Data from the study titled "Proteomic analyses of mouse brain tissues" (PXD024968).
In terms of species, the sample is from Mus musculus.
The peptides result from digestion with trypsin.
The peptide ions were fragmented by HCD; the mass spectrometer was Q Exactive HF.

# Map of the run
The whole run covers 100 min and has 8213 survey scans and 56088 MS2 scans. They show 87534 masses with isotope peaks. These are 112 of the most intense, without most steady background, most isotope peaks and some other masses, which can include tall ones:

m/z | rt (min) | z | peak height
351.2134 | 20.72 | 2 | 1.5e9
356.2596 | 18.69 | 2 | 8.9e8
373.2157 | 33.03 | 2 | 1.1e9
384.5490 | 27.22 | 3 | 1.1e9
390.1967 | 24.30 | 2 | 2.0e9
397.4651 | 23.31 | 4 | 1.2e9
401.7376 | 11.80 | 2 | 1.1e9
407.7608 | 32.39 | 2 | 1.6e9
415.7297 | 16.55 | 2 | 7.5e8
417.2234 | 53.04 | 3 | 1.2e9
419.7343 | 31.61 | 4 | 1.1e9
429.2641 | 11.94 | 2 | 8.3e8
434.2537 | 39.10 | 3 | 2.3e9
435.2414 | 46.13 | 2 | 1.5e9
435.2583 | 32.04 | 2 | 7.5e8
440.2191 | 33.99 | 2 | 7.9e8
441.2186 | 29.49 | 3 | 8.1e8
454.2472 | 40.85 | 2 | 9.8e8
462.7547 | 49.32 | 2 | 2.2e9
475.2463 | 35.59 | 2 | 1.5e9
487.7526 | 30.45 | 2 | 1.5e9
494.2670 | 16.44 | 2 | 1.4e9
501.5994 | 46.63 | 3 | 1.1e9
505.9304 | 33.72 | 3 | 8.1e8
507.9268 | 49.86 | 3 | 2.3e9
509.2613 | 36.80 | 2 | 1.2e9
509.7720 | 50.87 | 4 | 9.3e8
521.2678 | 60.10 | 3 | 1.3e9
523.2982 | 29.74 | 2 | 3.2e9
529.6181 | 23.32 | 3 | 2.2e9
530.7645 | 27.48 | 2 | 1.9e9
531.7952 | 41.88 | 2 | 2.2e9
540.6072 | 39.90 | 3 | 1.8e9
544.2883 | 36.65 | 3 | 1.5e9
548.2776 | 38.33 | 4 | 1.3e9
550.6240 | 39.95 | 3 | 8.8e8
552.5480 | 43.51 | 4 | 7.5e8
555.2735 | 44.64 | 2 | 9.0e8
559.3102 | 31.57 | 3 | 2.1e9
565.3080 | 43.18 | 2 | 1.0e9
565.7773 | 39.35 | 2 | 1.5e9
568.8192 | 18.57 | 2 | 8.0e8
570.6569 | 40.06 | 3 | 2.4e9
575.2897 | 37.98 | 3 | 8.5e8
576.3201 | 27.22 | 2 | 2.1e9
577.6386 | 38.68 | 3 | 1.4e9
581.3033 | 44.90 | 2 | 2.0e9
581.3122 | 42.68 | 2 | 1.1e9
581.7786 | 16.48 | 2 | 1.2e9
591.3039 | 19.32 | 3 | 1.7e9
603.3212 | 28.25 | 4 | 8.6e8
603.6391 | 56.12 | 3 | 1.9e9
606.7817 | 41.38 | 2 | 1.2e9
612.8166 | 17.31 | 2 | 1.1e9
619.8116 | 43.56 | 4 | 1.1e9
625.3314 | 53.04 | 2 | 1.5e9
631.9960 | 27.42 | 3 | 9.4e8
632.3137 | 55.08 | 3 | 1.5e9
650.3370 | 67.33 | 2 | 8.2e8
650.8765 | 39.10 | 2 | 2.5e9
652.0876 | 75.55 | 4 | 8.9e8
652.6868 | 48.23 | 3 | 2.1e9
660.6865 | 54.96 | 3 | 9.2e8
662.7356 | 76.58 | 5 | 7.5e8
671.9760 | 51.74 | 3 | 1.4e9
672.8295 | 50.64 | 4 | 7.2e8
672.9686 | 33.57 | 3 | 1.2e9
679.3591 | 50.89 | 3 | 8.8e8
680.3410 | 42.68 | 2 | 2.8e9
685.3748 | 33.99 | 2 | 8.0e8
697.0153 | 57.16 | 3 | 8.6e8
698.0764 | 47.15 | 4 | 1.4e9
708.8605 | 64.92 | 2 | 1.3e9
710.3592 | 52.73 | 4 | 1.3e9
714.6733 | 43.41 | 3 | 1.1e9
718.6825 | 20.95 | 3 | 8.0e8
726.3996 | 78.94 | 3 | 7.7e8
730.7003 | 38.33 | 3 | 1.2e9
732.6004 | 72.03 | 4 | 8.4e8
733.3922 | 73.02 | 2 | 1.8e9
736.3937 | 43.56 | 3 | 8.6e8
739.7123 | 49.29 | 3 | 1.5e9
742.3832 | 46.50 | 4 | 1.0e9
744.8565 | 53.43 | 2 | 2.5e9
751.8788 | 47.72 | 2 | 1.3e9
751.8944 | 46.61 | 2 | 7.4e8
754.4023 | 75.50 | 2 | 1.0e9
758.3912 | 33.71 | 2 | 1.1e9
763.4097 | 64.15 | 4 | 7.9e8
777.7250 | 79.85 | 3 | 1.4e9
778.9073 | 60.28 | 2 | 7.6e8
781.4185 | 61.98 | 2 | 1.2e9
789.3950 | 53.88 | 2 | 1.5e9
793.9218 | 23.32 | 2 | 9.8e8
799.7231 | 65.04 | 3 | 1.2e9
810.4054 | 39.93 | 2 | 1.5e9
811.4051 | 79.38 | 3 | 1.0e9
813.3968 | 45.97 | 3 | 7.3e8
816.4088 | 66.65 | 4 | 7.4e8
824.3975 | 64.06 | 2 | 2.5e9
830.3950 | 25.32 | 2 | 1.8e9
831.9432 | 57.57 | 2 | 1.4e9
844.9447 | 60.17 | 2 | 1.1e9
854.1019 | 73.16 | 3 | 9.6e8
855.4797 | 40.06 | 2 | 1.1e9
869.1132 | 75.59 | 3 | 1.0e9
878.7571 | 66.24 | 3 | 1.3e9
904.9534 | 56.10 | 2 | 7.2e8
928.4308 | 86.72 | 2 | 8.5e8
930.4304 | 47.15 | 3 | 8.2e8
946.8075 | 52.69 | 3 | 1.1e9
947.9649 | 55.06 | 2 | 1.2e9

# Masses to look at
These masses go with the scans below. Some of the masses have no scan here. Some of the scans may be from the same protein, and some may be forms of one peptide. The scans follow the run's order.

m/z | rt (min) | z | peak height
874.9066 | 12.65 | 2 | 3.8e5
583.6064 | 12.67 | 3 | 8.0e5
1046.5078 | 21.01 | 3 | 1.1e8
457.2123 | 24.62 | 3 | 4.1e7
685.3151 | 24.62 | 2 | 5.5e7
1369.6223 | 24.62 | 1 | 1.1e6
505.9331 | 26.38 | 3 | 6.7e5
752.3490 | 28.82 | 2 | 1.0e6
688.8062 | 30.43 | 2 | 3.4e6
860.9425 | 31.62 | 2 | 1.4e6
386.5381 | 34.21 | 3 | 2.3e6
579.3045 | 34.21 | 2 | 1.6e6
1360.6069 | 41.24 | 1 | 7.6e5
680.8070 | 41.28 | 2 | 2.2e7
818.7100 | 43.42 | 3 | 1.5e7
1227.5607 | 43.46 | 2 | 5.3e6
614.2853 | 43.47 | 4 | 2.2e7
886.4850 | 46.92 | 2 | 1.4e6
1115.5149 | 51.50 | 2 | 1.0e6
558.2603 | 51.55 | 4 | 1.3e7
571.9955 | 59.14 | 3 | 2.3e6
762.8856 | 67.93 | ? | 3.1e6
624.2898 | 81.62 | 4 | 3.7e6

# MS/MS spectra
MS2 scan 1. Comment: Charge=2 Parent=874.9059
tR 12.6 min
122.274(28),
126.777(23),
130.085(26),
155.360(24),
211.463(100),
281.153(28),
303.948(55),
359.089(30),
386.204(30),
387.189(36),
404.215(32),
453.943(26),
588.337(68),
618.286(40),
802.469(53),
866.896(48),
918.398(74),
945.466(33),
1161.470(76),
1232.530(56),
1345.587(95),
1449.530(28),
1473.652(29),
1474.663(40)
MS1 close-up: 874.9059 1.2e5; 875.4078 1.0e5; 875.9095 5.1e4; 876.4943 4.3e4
Assigned peaks: y_3 +QEK at 404.215, y_5 +AI at 588.337, b_6 at 618.286, b_9 +AND at 918.398, b_11 +QD at 1161.470, b_12 +A at 1232.530, b_13 +I at 1345.587, b_14 +Q at 1473.652, y_1-NH3 at 130.085, y_3-H2O at 386.204, y_3-NH3 at 387.189, b_14 M+1 at 1474.663
Plausible peptides: {"SSSRAEANDQDAIQEK": "90%"}
Source protein: Myotilin (Myot, Q9JIF9)

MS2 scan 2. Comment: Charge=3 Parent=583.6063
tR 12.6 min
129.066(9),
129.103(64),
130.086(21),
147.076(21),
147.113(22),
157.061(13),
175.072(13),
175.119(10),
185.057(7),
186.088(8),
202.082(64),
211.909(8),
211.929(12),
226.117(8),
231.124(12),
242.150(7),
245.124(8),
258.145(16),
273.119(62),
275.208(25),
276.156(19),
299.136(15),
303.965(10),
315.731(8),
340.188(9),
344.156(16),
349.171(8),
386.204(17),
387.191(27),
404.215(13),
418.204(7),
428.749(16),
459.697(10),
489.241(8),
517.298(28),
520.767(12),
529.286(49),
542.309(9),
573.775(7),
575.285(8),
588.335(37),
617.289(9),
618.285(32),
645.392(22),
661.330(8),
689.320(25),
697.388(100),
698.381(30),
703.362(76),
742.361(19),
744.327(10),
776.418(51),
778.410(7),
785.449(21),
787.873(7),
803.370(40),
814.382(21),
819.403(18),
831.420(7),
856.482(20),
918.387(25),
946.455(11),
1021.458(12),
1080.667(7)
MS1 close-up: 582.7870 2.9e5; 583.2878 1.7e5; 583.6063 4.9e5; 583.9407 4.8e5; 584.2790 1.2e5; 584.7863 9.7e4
Same neutral mass as scan 1, in a different charge state and at about the same time. Shared peaks include scan 1's b_6, b_9, y_3 and y_5.
Assigned peaks: y_1 +K at 147.113, y_2 +E at 276.156, y_3 +Q at 404.215, y_4 +I at 517.298, y_5 +A at 588.335, y_6 +D at 703.362, y_7 +Q at 831.420, y_8 +D at 946.455, y_14^2 at 787.873, b_2 +SS at 175.072, b_4 +SR at 418.204, b_5 +A at 489.241, b_5^2 at 245.124, b_6 +E at 618.285, b_7 +A at 689.320, b_8 +N at 803.370, b_9 +D at 918.387, b_9^2 at 459.697, y_1-H2O at 129.103, y_1-NH3 at 130.086, y_2-H2O at 258.145, y_3-H2O at 386.204, y_3-NH3 at 387.191, b_2-H2O at 157.061, a_2 at 147.076, a_7 at 661.330
Plausible peptides: {"SSSRAEANDQDAIQEK": "99%"}
Source protein: Myotilin (Myot, Q9JIF9)

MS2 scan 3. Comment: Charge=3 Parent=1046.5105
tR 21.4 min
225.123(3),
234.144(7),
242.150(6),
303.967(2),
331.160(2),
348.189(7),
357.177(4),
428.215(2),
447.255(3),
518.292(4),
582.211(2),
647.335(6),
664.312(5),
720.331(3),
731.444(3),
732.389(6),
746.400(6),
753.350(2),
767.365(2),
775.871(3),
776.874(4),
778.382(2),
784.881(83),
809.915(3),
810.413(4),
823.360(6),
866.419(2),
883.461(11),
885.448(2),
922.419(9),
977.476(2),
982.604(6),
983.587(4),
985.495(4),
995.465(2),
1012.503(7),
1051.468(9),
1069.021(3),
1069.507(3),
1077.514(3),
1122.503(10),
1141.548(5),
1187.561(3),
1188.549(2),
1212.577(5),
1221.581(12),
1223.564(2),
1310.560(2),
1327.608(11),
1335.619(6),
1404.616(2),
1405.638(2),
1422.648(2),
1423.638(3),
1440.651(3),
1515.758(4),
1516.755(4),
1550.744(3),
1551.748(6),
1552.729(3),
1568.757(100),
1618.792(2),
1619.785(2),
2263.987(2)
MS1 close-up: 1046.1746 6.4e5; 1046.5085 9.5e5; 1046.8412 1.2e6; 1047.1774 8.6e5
Assigned peaks: no ion series assigned
Plausible peptides: no reliable match

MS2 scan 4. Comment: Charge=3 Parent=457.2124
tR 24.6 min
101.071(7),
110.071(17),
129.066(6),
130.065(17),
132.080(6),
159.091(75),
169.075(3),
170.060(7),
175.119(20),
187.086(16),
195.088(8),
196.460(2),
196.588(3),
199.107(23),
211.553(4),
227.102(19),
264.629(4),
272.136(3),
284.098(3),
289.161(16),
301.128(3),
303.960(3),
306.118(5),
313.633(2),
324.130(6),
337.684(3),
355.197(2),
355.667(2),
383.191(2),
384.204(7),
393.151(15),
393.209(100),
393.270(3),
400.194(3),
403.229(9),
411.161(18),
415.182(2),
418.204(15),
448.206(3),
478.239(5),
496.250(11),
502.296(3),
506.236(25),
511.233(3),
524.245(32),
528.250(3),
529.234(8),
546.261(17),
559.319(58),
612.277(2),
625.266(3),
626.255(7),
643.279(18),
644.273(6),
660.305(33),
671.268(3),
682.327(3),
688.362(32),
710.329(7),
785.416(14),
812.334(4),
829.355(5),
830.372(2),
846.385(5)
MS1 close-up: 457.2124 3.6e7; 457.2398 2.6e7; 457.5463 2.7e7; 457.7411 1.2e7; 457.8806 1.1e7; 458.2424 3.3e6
Assigned peaks: y_1 +R at 175.119, y_2 +N at 289.161, y_3 +E at 418.204, y_4 +Q at 546.261, y_5 +N at 660.305, y_6 +W at 846.385, b_2 +HG at 195.088, b_3 +E at 324.130, b_4 +S at 411.161, b_5 +L at 524.245, b_6 +W at 710.329, b_6^2 at 355.667, y_2-NH3 at 272.136, y_3-H2O at 400.194, y_4-H2O at 528.250, y_4-NH3 at 529.234, y_4-H2O^2 at 264.629, y_5-NH3 at 643.279, y_6-NH3 at 829.355, y_6-NH3^2 at 415.182, b_3-H2O at 306.118, b_4-H2O at 393.151, b_5-H2O at 506.236, a_5 at 496.250, a_6 at 682.327, internal-WN at 301.128, Q immonium at 101.071, H immonium at 110.071, W immonium at 159.091
Plausible peptides: {"HGESLWNQENR": "99%"}
Source protein: Phosphoglycerate mutase 2 (Pgam2, O70250)
Likely co-fragmented peptide: GAPEGVIDR [z=2] - b_2 at 129.066, y_3 at 403.229, y_4 at 502.296, y_5 at 559.319, y_6 at 688.362, y_7 at 785.416

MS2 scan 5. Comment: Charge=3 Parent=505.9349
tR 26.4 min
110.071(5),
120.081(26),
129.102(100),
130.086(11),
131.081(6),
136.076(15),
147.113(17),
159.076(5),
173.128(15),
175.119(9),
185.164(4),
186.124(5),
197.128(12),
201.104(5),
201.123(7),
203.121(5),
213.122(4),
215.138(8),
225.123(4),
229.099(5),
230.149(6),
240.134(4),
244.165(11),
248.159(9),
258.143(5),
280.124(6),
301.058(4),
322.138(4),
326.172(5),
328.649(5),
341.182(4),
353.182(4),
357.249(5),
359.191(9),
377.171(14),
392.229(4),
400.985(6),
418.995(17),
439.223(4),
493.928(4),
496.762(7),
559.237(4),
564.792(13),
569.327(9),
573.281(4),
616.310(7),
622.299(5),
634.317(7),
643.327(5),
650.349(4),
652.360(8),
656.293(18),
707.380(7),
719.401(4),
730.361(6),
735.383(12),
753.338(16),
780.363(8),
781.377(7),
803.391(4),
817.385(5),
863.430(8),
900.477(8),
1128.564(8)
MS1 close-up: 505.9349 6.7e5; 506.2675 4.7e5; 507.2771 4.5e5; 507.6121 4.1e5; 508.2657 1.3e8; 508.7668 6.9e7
Assigned peaks: y_1 +K at 147.113, y_2 +T at 248.159, y_5 +FKE at 652.360, y_7 +FT at 900.477, y_9 +PM at 1128.564, y_9^2 at 564.792, b_2 +GT at 159.076, b_6 at 616.310, y_1-H2O at 129.102, y_1-NH3 at 130.086, y_2-H2O at 230.149, y_3-H2O at 359.191, a_2 at 131.081, F immonium at 120.081
Plausible peptides: {"GTTKPMFTFKETK": "99%"}
Source protein: Synaptopodin-2 (Synpo2, Q91YE8)
Likely co-fragmented peptide: SIKGYTLPPHC[Carbamidomethyl]SR [z=3] - y_1 at 175.119, b_2 at 201.123, y_4 at 559.237, b_6 at 650.349, y_5 at 656.293, y_6 at 753.338

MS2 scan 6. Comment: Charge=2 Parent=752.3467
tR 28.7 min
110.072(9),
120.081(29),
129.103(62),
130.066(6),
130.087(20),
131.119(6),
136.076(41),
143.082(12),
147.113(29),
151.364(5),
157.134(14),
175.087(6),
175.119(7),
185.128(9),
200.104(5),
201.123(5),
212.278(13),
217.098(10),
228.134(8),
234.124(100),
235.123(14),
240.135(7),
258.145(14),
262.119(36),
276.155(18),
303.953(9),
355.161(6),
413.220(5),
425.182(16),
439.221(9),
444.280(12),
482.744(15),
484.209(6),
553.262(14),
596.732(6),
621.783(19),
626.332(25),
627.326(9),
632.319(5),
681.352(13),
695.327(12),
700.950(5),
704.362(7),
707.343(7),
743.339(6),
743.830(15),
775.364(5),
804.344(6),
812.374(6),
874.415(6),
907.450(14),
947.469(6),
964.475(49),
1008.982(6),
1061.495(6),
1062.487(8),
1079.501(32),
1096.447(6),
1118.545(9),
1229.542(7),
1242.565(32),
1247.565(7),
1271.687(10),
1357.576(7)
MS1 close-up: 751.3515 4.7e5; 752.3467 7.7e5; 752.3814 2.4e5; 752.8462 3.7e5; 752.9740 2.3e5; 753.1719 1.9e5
Assigned peaks: y_1 +K at 147.113, y_2 +E at 276.155, y_3 +Y at 439.221, y_4 +N at 553.262, y_5 +K at 681.352, y_7 +PE at 907.450, y_8 +G at 964.475, y_8^2 at 482.744, y_9 +D at 1079.501, y_10 +Y at 1242.565, y_10^2 at 621.783, y_11^2 +F at 695.327, b_2 +NF at 262.119, b_3 +Y at 425.182, b_11 at 1357.576, y_1-H2O at 129.103, y_1-NH3 at 130.087, y_2-H2O at 258.145, y_9-H2O at 1061.495, y_9-NH3 at 1062.487, a_2 at 234.124, parent-H2O^2 at 743.339, parent-NH3^2 at 743.830, F immonium at 120.081, Y immonium at 136.076
Plausible peptides: {"NFYDGPEKNYEK": "90%"}
Source protein: NADH dehydrogenase [ubiquinone] 1 beta subcomplex subunit 5, mitochondrial (Ndufb5, Q9CQH3)

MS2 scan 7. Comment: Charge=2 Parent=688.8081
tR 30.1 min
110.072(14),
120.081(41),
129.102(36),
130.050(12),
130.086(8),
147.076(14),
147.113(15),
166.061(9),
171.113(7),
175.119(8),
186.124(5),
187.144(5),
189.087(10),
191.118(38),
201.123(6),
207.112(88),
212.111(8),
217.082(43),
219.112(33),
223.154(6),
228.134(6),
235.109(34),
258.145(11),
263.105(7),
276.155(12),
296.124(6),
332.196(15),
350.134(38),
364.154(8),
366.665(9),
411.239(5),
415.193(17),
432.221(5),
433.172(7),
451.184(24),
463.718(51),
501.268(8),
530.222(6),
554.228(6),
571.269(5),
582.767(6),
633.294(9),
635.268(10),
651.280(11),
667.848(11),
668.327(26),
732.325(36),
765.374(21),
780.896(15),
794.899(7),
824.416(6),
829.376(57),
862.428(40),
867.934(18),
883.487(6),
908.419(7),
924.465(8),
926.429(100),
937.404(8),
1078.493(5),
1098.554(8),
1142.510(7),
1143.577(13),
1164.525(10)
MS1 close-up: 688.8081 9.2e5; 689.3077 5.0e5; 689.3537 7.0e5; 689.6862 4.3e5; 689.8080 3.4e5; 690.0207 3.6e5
Assigned peaks: y_1 +K at 147.113, y_2 +E at 276.155, y_5 +PM[Oxidation]D at 635.268, y_6 +P at 732.325, y_6^2 at 366.665, y_7 +P at 829.376, y_7^2 at 415.193, y_8 +P at 926.429, y_8^2 at 463.718, y_10 +DT at 1142.510, b_2 +SF at 235.109, b_3 +D at 350.134, b_4 +T at 451.184, y_1-H2O at 129.102, y_1-NH3 at 130.086, y_2-H2O at 258.145, y_5-CH4SO at 571.269, y_6-CH4SO at 668.327, y_7-CH4SO at 765.374, y_8-CH4SO at 862.428, y_8-H2O at 908.419, b_4-H2O at 433.172, b_5-H2O at 530.222, a_2 at 207.112, internal-DT-CO at 189.087, internal-DT at 217.082, internal-FD at 263.105, internal-PPPM[Oxidation]D at 554.228, internal-PPPPM[Oxidation]D at 651.280, F immonium at 120.081
Plausible peptides: {"SFDTPPPPM[Oxidation]DEK": "99%"}
Source protein: Phosphoglycerate mutase 2 (Pgam2, O70250)

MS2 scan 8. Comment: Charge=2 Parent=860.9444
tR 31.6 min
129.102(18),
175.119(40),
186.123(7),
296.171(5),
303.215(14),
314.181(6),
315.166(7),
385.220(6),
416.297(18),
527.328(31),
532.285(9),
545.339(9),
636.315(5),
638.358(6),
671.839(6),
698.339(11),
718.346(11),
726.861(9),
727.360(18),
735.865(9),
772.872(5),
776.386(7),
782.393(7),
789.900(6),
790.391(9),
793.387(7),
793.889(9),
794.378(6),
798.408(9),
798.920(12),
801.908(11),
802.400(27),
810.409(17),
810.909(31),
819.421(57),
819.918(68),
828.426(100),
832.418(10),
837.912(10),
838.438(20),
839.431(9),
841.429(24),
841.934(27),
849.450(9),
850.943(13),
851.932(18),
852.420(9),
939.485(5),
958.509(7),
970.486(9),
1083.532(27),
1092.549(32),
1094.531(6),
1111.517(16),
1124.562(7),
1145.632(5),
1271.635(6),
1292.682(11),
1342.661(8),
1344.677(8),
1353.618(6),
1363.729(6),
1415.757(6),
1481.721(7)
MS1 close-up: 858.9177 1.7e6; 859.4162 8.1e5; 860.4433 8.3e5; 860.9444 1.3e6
Assigned peaks: no ion series assigned
Plausible peptides: unassigned

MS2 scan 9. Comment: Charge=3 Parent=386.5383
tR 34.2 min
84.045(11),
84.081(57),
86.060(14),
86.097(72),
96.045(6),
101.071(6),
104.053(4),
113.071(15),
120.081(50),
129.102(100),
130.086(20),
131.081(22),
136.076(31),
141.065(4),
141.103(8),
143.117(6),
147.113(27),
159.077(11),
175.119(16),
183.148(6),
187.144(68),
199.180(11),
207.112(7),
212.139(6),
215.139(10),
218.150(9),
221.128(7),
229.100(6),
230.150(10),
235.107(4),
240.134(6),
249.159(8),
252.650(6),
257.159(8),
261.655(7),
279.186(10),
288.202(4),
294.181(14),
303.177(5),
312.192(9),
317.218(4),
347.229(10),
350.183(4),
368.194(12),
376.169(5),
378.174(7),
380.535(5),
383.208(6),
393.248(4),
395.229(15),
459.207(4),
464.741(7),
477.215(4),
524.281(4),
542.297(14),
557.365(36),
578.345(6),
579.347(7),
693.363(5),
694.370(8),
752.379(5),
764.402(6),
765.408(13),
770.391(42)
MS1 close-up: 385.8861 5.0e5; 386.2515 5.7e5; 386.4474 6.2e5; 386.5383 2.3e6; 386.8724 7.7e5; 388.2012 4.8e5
Against scan 5, this peptide measures about 358.19 Da lighter. Shared peaks include scan 5's b_2 and y_1. Moved by the same mass: that scan's y_7 to 542.297 (y_4 here), y_9 to 770.391 (y_6 here).
Assigned peaks: y_1 +K at 147.113, y_2 +F at 294.181, y_3 +T at 395.229, y_4 +F at 542.297, y_6 +PM at 770.391, b_2 +GT at 159.077, y_1-H2O at 129.102, y_1-NH3 at 130.086, y_6-H2O at 752.379, b_2-H2O at 141.065, a_2 at 131.081, parent-H2O^3 at 380.535, internal-PMF at 376.169, internal-PMFT at 477.215, K-NH3 immonium at 84.081, M immonium at 104.053, F immonium at 120.081
Plausible peptides: {"GTTKPMFTFK": "99%"}
Source protein: Synaptopodin-2 (Synpo2, Q91YE8)

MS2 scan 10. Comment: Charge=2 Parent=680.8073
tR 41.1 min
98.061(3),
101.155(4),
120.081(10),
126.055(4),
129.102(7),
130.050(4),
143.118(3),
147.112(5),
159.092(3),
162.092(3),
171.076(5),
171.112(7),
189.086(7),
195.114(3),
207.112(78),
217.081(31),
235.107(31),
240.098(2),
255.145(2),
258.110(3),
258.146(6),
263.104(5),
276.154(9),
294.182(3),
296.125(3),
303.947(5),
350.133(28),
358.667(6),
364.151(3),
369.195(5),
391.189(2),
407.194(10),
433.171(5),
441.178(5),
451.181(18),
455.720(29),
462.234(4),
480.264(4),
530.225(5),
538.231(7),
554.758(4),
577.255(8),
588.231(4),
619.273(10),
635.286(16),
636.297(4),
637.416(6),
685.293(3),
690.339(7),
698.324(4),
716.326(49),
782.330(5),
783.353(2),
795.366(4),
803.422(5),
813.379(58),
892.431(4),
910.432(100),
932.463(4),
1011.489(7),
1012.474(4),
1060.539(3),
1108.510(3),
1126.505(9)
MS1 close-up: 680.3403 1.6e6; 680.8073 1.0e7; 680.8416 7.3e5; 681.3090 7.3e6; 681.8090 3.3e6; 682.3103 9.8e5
Against scan 7, the neutral mass is about 16.00 Da lighter. Recurring here: scan 7's b_2, b_3, b_4, y_1 and y_2. Shifted by that mass, divided by the ion's charge: that scan's y_5 to 619.273, y_6 to 716.326, y_6^2 to 358.667, y_7 to 813.379, y_7^2 to 407.194.
Assigned peaks: y_1 +K at 147.112, y_2 +E at 276.154, y_5 +PMD at 619.273, y_6 +P at 716.326, y_6^2 at 358.667, y_7 +P at 813.379, y_7^2 at 407.194, y_8 +P at 910.432, y_8^2 at 455.720, y_10 +DT at 1126.505, b_2 +SF at 235.107, b_3 +D at 350.133, b_4 +T at 451.181, y_1-H2O at 129.102, y_2-H2O at 258.146, y_7-H2O at 795.366, b_4-H2O at 433.171, b_5-H2O at 530.225, a_2 at 207.112, internal-DT-CO at 189.086, internal-PP at 195.114, internal-DT at 217.081, internal-FD at 263.104, internal-FDT at 364.151, internal-PPMD at 441.178, internal-PPPMD at 538.231, internal-PPPPMD at 635.286, F immonium at 120.081
Plausible peptides: {"SFDTPPPPMDEK": "99%"}
Source protein: Phosphoglycerate mutase 2 (Pgam2, O70250)

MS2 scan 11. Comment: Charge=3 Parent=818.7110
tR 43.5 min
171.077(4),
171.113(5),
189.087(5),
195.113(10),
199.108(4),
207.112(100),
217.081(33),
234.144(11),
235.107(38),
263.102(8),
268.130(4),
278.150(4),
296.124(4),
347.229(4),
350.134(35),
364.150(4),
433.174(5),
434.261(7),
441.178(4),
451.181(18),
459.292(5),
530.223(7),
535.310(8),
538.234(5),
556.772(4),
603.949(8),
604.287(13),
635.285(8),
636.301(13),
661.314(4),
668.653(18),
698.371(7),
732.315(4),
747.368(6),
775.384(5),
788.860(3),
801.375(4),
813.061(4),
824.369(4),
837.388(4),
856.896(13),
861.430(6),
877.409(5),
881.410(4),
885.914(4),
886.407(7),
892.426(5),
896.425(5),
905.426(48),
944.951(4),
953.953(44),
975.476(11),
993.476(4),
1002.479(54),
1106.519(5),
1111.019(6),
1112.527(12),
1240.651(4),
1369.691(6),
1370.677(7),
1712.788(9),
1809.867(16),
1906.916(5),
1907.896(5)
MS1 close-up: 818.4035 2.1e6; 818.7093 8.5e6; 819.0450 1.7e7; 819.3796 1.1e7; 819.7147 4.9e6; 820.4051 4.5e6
Relative to scan 10, this peptide measures about 1093.51 Da heavier. Shared peaks include scan 10's b_2, b_3 and b_4. Shifted by that mass, divided by the ion's charge: scan 10's y_5 to 1712.788 (y_14 here), y_6^2 to 905.426 (y_15^2 here), y_7 to 1906.916 (y_16 here), y_7^2 to 953.953 (y_16^2 here), y_8^2 to 1002.479 (y_17^2 here).
Assigned peaks: y_2 +SK at 234.144, y_3 +I at 347.229, y_4 +S at 434.261, y_5 +T at 535.310, y_6 +Y at 698.371, y_7 +Y at 861.430, y_8 +N at 975.476, y_9 +H at 1112.527, y_9^2 at 556.772, y_14 at 1712.788, y_14^2 at 856.896, y_15^2 +P at 905.426, y_16 +P at 1906.916, y_16^2 at 953.953, y_17^2 +P at 1002.479, b_2 +SF at 235.107, b_3 +D at 350.134, b_4 +T at 451.181, y_15-H2O^2 at 896.425, y_16-H2O^2 at 944.951, y_17-H2O^2 at 993.476, b_4-H2O at 433.174, b_5-H2O at 530.223, a_2 at 207.112, internal-TS-H2O at 171.077, internal-TP-CO at 171.113, internal-TS at 189.087, internal-PP at 195.113, internal-TP at 199.108, internal-DT at 217.081, internal-FD at 263.102, internal-FDT at 364.150, internal-NYY at 441.178, internal-PPPMD at 538.234, internal-PPPPMD at 635.285
Plausible peptides: {"SFDTPPPPMDEKHNYYTSISK": "99%"}
Source protein: Phosphoglycerate mutase 2 (Pgam2, O70250)

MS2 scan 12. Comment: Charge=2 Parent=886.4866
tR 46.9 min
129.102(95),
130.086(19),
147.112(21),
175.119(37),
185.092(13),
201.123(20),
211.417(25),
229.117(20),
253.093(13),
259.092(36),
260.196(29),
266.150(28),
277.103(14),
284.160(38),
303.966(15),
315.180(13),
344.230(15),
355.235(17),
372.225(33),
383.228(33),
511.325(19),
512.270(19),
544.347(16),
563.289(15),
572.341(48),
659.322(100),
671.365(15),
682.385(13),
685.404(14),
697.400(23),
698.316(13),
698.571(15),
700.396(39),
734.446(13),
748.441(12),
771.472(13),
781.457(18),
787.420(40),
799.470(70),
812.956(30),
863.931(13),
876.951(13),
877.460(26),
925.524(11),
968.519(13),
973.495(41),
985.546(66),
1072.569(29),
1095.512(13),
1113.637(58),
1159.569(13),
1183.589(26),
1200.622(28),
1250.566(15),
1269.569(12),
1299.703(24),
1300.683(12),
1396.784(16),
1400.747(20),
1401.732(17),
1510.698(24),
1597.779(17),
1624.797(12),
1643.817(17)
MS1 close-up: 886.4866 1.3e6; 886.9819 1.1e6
Assigned peaks: y_2 +EE at 277.103, y_6 at 659.322, y_7 +K at 787.420, y_8 +W at 973.495, y_9 +V at 1072.569, y_10 +Q at 1200.622, y_11 +V at 1299.703, y_12 +T at 1400.747, b_4 at 372.225, b_6 +TV at 572.341, b_7 +Q at 700.396, b_8 +V at 799.470, b_9 +W at 985.546, b_10 +K at 1113.637, b_13 +PSV at 1396.784, b_14^2 +V at 748.441, b_15^2 +E at 812.956, y_2-H2O at 259.092, y_10-NH3 at 1183.589, b_7-H2O at 682.385, b_8-H2O at 781.457, b_9-NH3 at 968.519, a_4 at 344.230, a_6 at 544.347, a_8 at 771.472, internal-PS at 185.092, internal-VT at 201.123, internal-VE at 229.117, internal-PSV-H2O at 266.150, internal-PSV at 284.160, internal-WK at 315.180, internal-PSVV at 383.228, internal-PSVVE at 512.270
Plausible peptides: {"KSGVTVQVWKPSVVEE": "99%"}
Source protein: Synaptopodin-2 (Synpo2, Q91YE8)

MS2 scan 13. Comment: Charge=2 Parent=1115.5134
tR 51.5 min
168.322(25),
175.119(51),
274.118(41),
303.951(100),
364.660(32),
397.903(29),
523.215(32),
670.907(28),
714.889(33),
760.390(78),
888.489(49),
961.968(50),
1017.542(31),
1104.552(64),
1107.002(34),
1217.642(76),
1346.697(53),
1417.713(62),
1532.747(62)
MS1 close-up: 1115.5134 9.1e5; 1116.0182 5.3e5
Assigned peaks: y_1 +R at 175.119, y_7 at 760.390, y_8 +K at 888.489, y_9 +E at 1017.542, y_10 +S at 1104.552, y_11 +L at 1217.642, y_12 +E at 1346.697, y_13 +A at 1417.713, y_14 +D at 1532.747, y_17^2 +GWF at 961.968, parent-NH3^2 at 1107.002
Plausible peptides: {"FC[Carbamidomethyl]GWFDAELSEKGAEEAKR": "99%"}
Source protein: Phosphoglycerate mutase 2 (Pgam2, O70250)

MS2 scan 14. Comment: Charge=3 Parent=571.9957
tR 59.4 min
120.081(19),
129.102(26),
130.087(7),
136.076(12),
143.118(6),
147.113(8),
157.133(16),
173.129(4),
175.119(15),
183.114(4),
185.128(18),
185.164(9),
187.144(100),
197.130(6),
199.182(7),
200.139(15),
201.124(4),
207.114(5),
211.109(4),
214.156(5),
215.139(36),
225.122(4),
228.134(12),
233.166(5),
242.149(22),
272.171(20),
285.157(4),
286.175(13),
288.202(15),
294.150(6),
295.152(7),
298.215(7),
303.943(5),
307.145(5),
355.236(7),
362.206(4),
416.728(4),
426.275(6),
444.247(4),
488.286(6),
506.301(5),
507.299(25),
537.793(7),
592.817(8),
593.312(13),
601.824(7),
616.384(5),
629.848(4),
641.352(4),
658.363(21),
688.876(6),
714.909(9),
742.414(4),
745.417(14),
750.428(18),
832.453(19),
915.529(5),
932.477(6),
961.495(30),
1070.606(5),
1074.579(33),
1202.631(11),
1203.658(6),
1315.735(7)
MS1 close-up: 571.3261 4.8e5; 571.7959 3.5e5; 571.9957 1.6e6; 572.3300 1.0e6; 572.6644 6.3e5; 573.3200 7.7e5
Assigned peaks: y_1 +R at 175.119, y_2 +L at 288.202, y_4 +AE at 488.286, y_5 +K at 616.384, y_6 +E at 745.417, y_7 +S at 832.453, y_7^2 at 416.728, y_8 +E at 961.495, y_9 +I at 1074.579, y_9^2 at 537.793, y_10 +Q at 1202.631, y_10^2 at 601.824, y_11 +L at 1315.735, y_11^2 at 658.363, y_12^2 +I at 714.909, y_13^2 +A at 750.428, b_2 +TL at 215.139, b_3 +A at 286.175, y_10-H2O^2 at 592.817, y_10-NH3^2 at 593.312, b_2-H2O at 197.130, a_2 at 187.144, internal-LA-CO at 157.133, internal-LA at 185.128, internal-KA at 200.139, internal-LQ-CO at 214.156, internal-LQ at 242.149, internal-LAI at 298.215, internal-ILQ at 355.236
Plausible peptides: {"TLAILQIESEKAELR": "99%"}
Source protein: NADH dehydrogenase [ubiquinone] 1 beta subcomplex subunit 5, mitochondrial (Ndufb5, Q9CQH3)

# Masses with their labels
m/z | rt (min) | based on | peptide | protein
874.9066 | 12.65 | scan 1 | SSSRAEANDQDAIQEK | Myot
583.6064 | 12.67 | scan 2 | SSSRAEANDQDAIQEK | Myot
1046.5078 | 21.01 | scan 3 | unknown | -
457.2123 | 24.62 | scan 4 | HGESLWNQENR | Pgam2
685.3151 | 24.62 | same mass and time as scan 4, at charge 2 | HGESLWNQENR | Pgam2
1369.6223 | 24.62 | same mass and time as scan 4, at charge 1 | HGESLWNQENR | Pgam2
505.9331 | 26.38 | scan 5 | GTTKPMFTFKETK | Synpo2
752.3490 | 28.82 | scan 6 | NFYDGPEKNYEK | Ndufb5
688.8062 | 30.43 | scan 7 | SFDTPPPPM[Oxidation]DEK | Pgam2
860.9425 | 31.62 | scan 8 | unknown | -
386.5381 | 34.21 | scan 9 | GTTKPMFTFK | Synpo2
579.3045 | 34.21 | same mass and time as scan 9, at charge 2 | GTTKPMFTFK | Synpo2
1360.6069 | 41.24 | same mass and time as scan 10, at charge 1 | SFDTPPPPMDEK | Pgam2
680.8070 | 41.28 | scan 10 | SFDTPPPPMDEK | Pgam2
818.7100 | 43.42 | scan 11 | SFDTPPPPMDEKHNYYTSISK | Pgam2
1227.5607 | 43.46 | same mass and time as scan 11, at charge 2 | SFDTPPPPMDEKHNYYTSISK | Pgam2
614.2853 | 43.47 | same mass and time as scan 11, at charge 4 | SFDTPPPPMDEKHNYYTSISK | Pgam2
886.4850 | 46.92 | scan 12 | KSGVTVQVWKPSVVEE | Synpo2
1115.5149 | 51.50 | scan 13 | FC[Carbamidomethyl]GWFDAELSEKGAEEAKR | Pgam2
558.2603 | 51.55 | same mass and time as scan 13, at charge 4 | FC[Carbamidomethyl]GWFDAELSEKGAEEAKR | Pgam2
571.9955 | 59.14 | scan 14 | TLAILQIESEKAELR | Ndufb5
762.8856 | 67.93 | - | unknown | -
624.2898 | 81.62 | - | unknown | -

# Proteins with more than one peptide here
- Scans 4, 7, 10, 11 and 13: 4 peptides of Phosphoglycerate mutase 2 (Pgam2, O70250). These scans cover residues 11-40 and 118-138 of its 253 residues.
- Scans 5, 9 and 12: 3 peptides of Synaptopodin-2 (Synpo2, Q91YE8). These scans cover residues 683-695 and 1072-1087 of its 1087 residues.
- Scans 6 and 14: 2 peptides of NADH dehydrogenase [ubiquinone] 1 beta subcomplex subunit 5, mitochondrial (Ndufb5, Q9CQH3). These scans cover residues 124-150 of its 189 residues.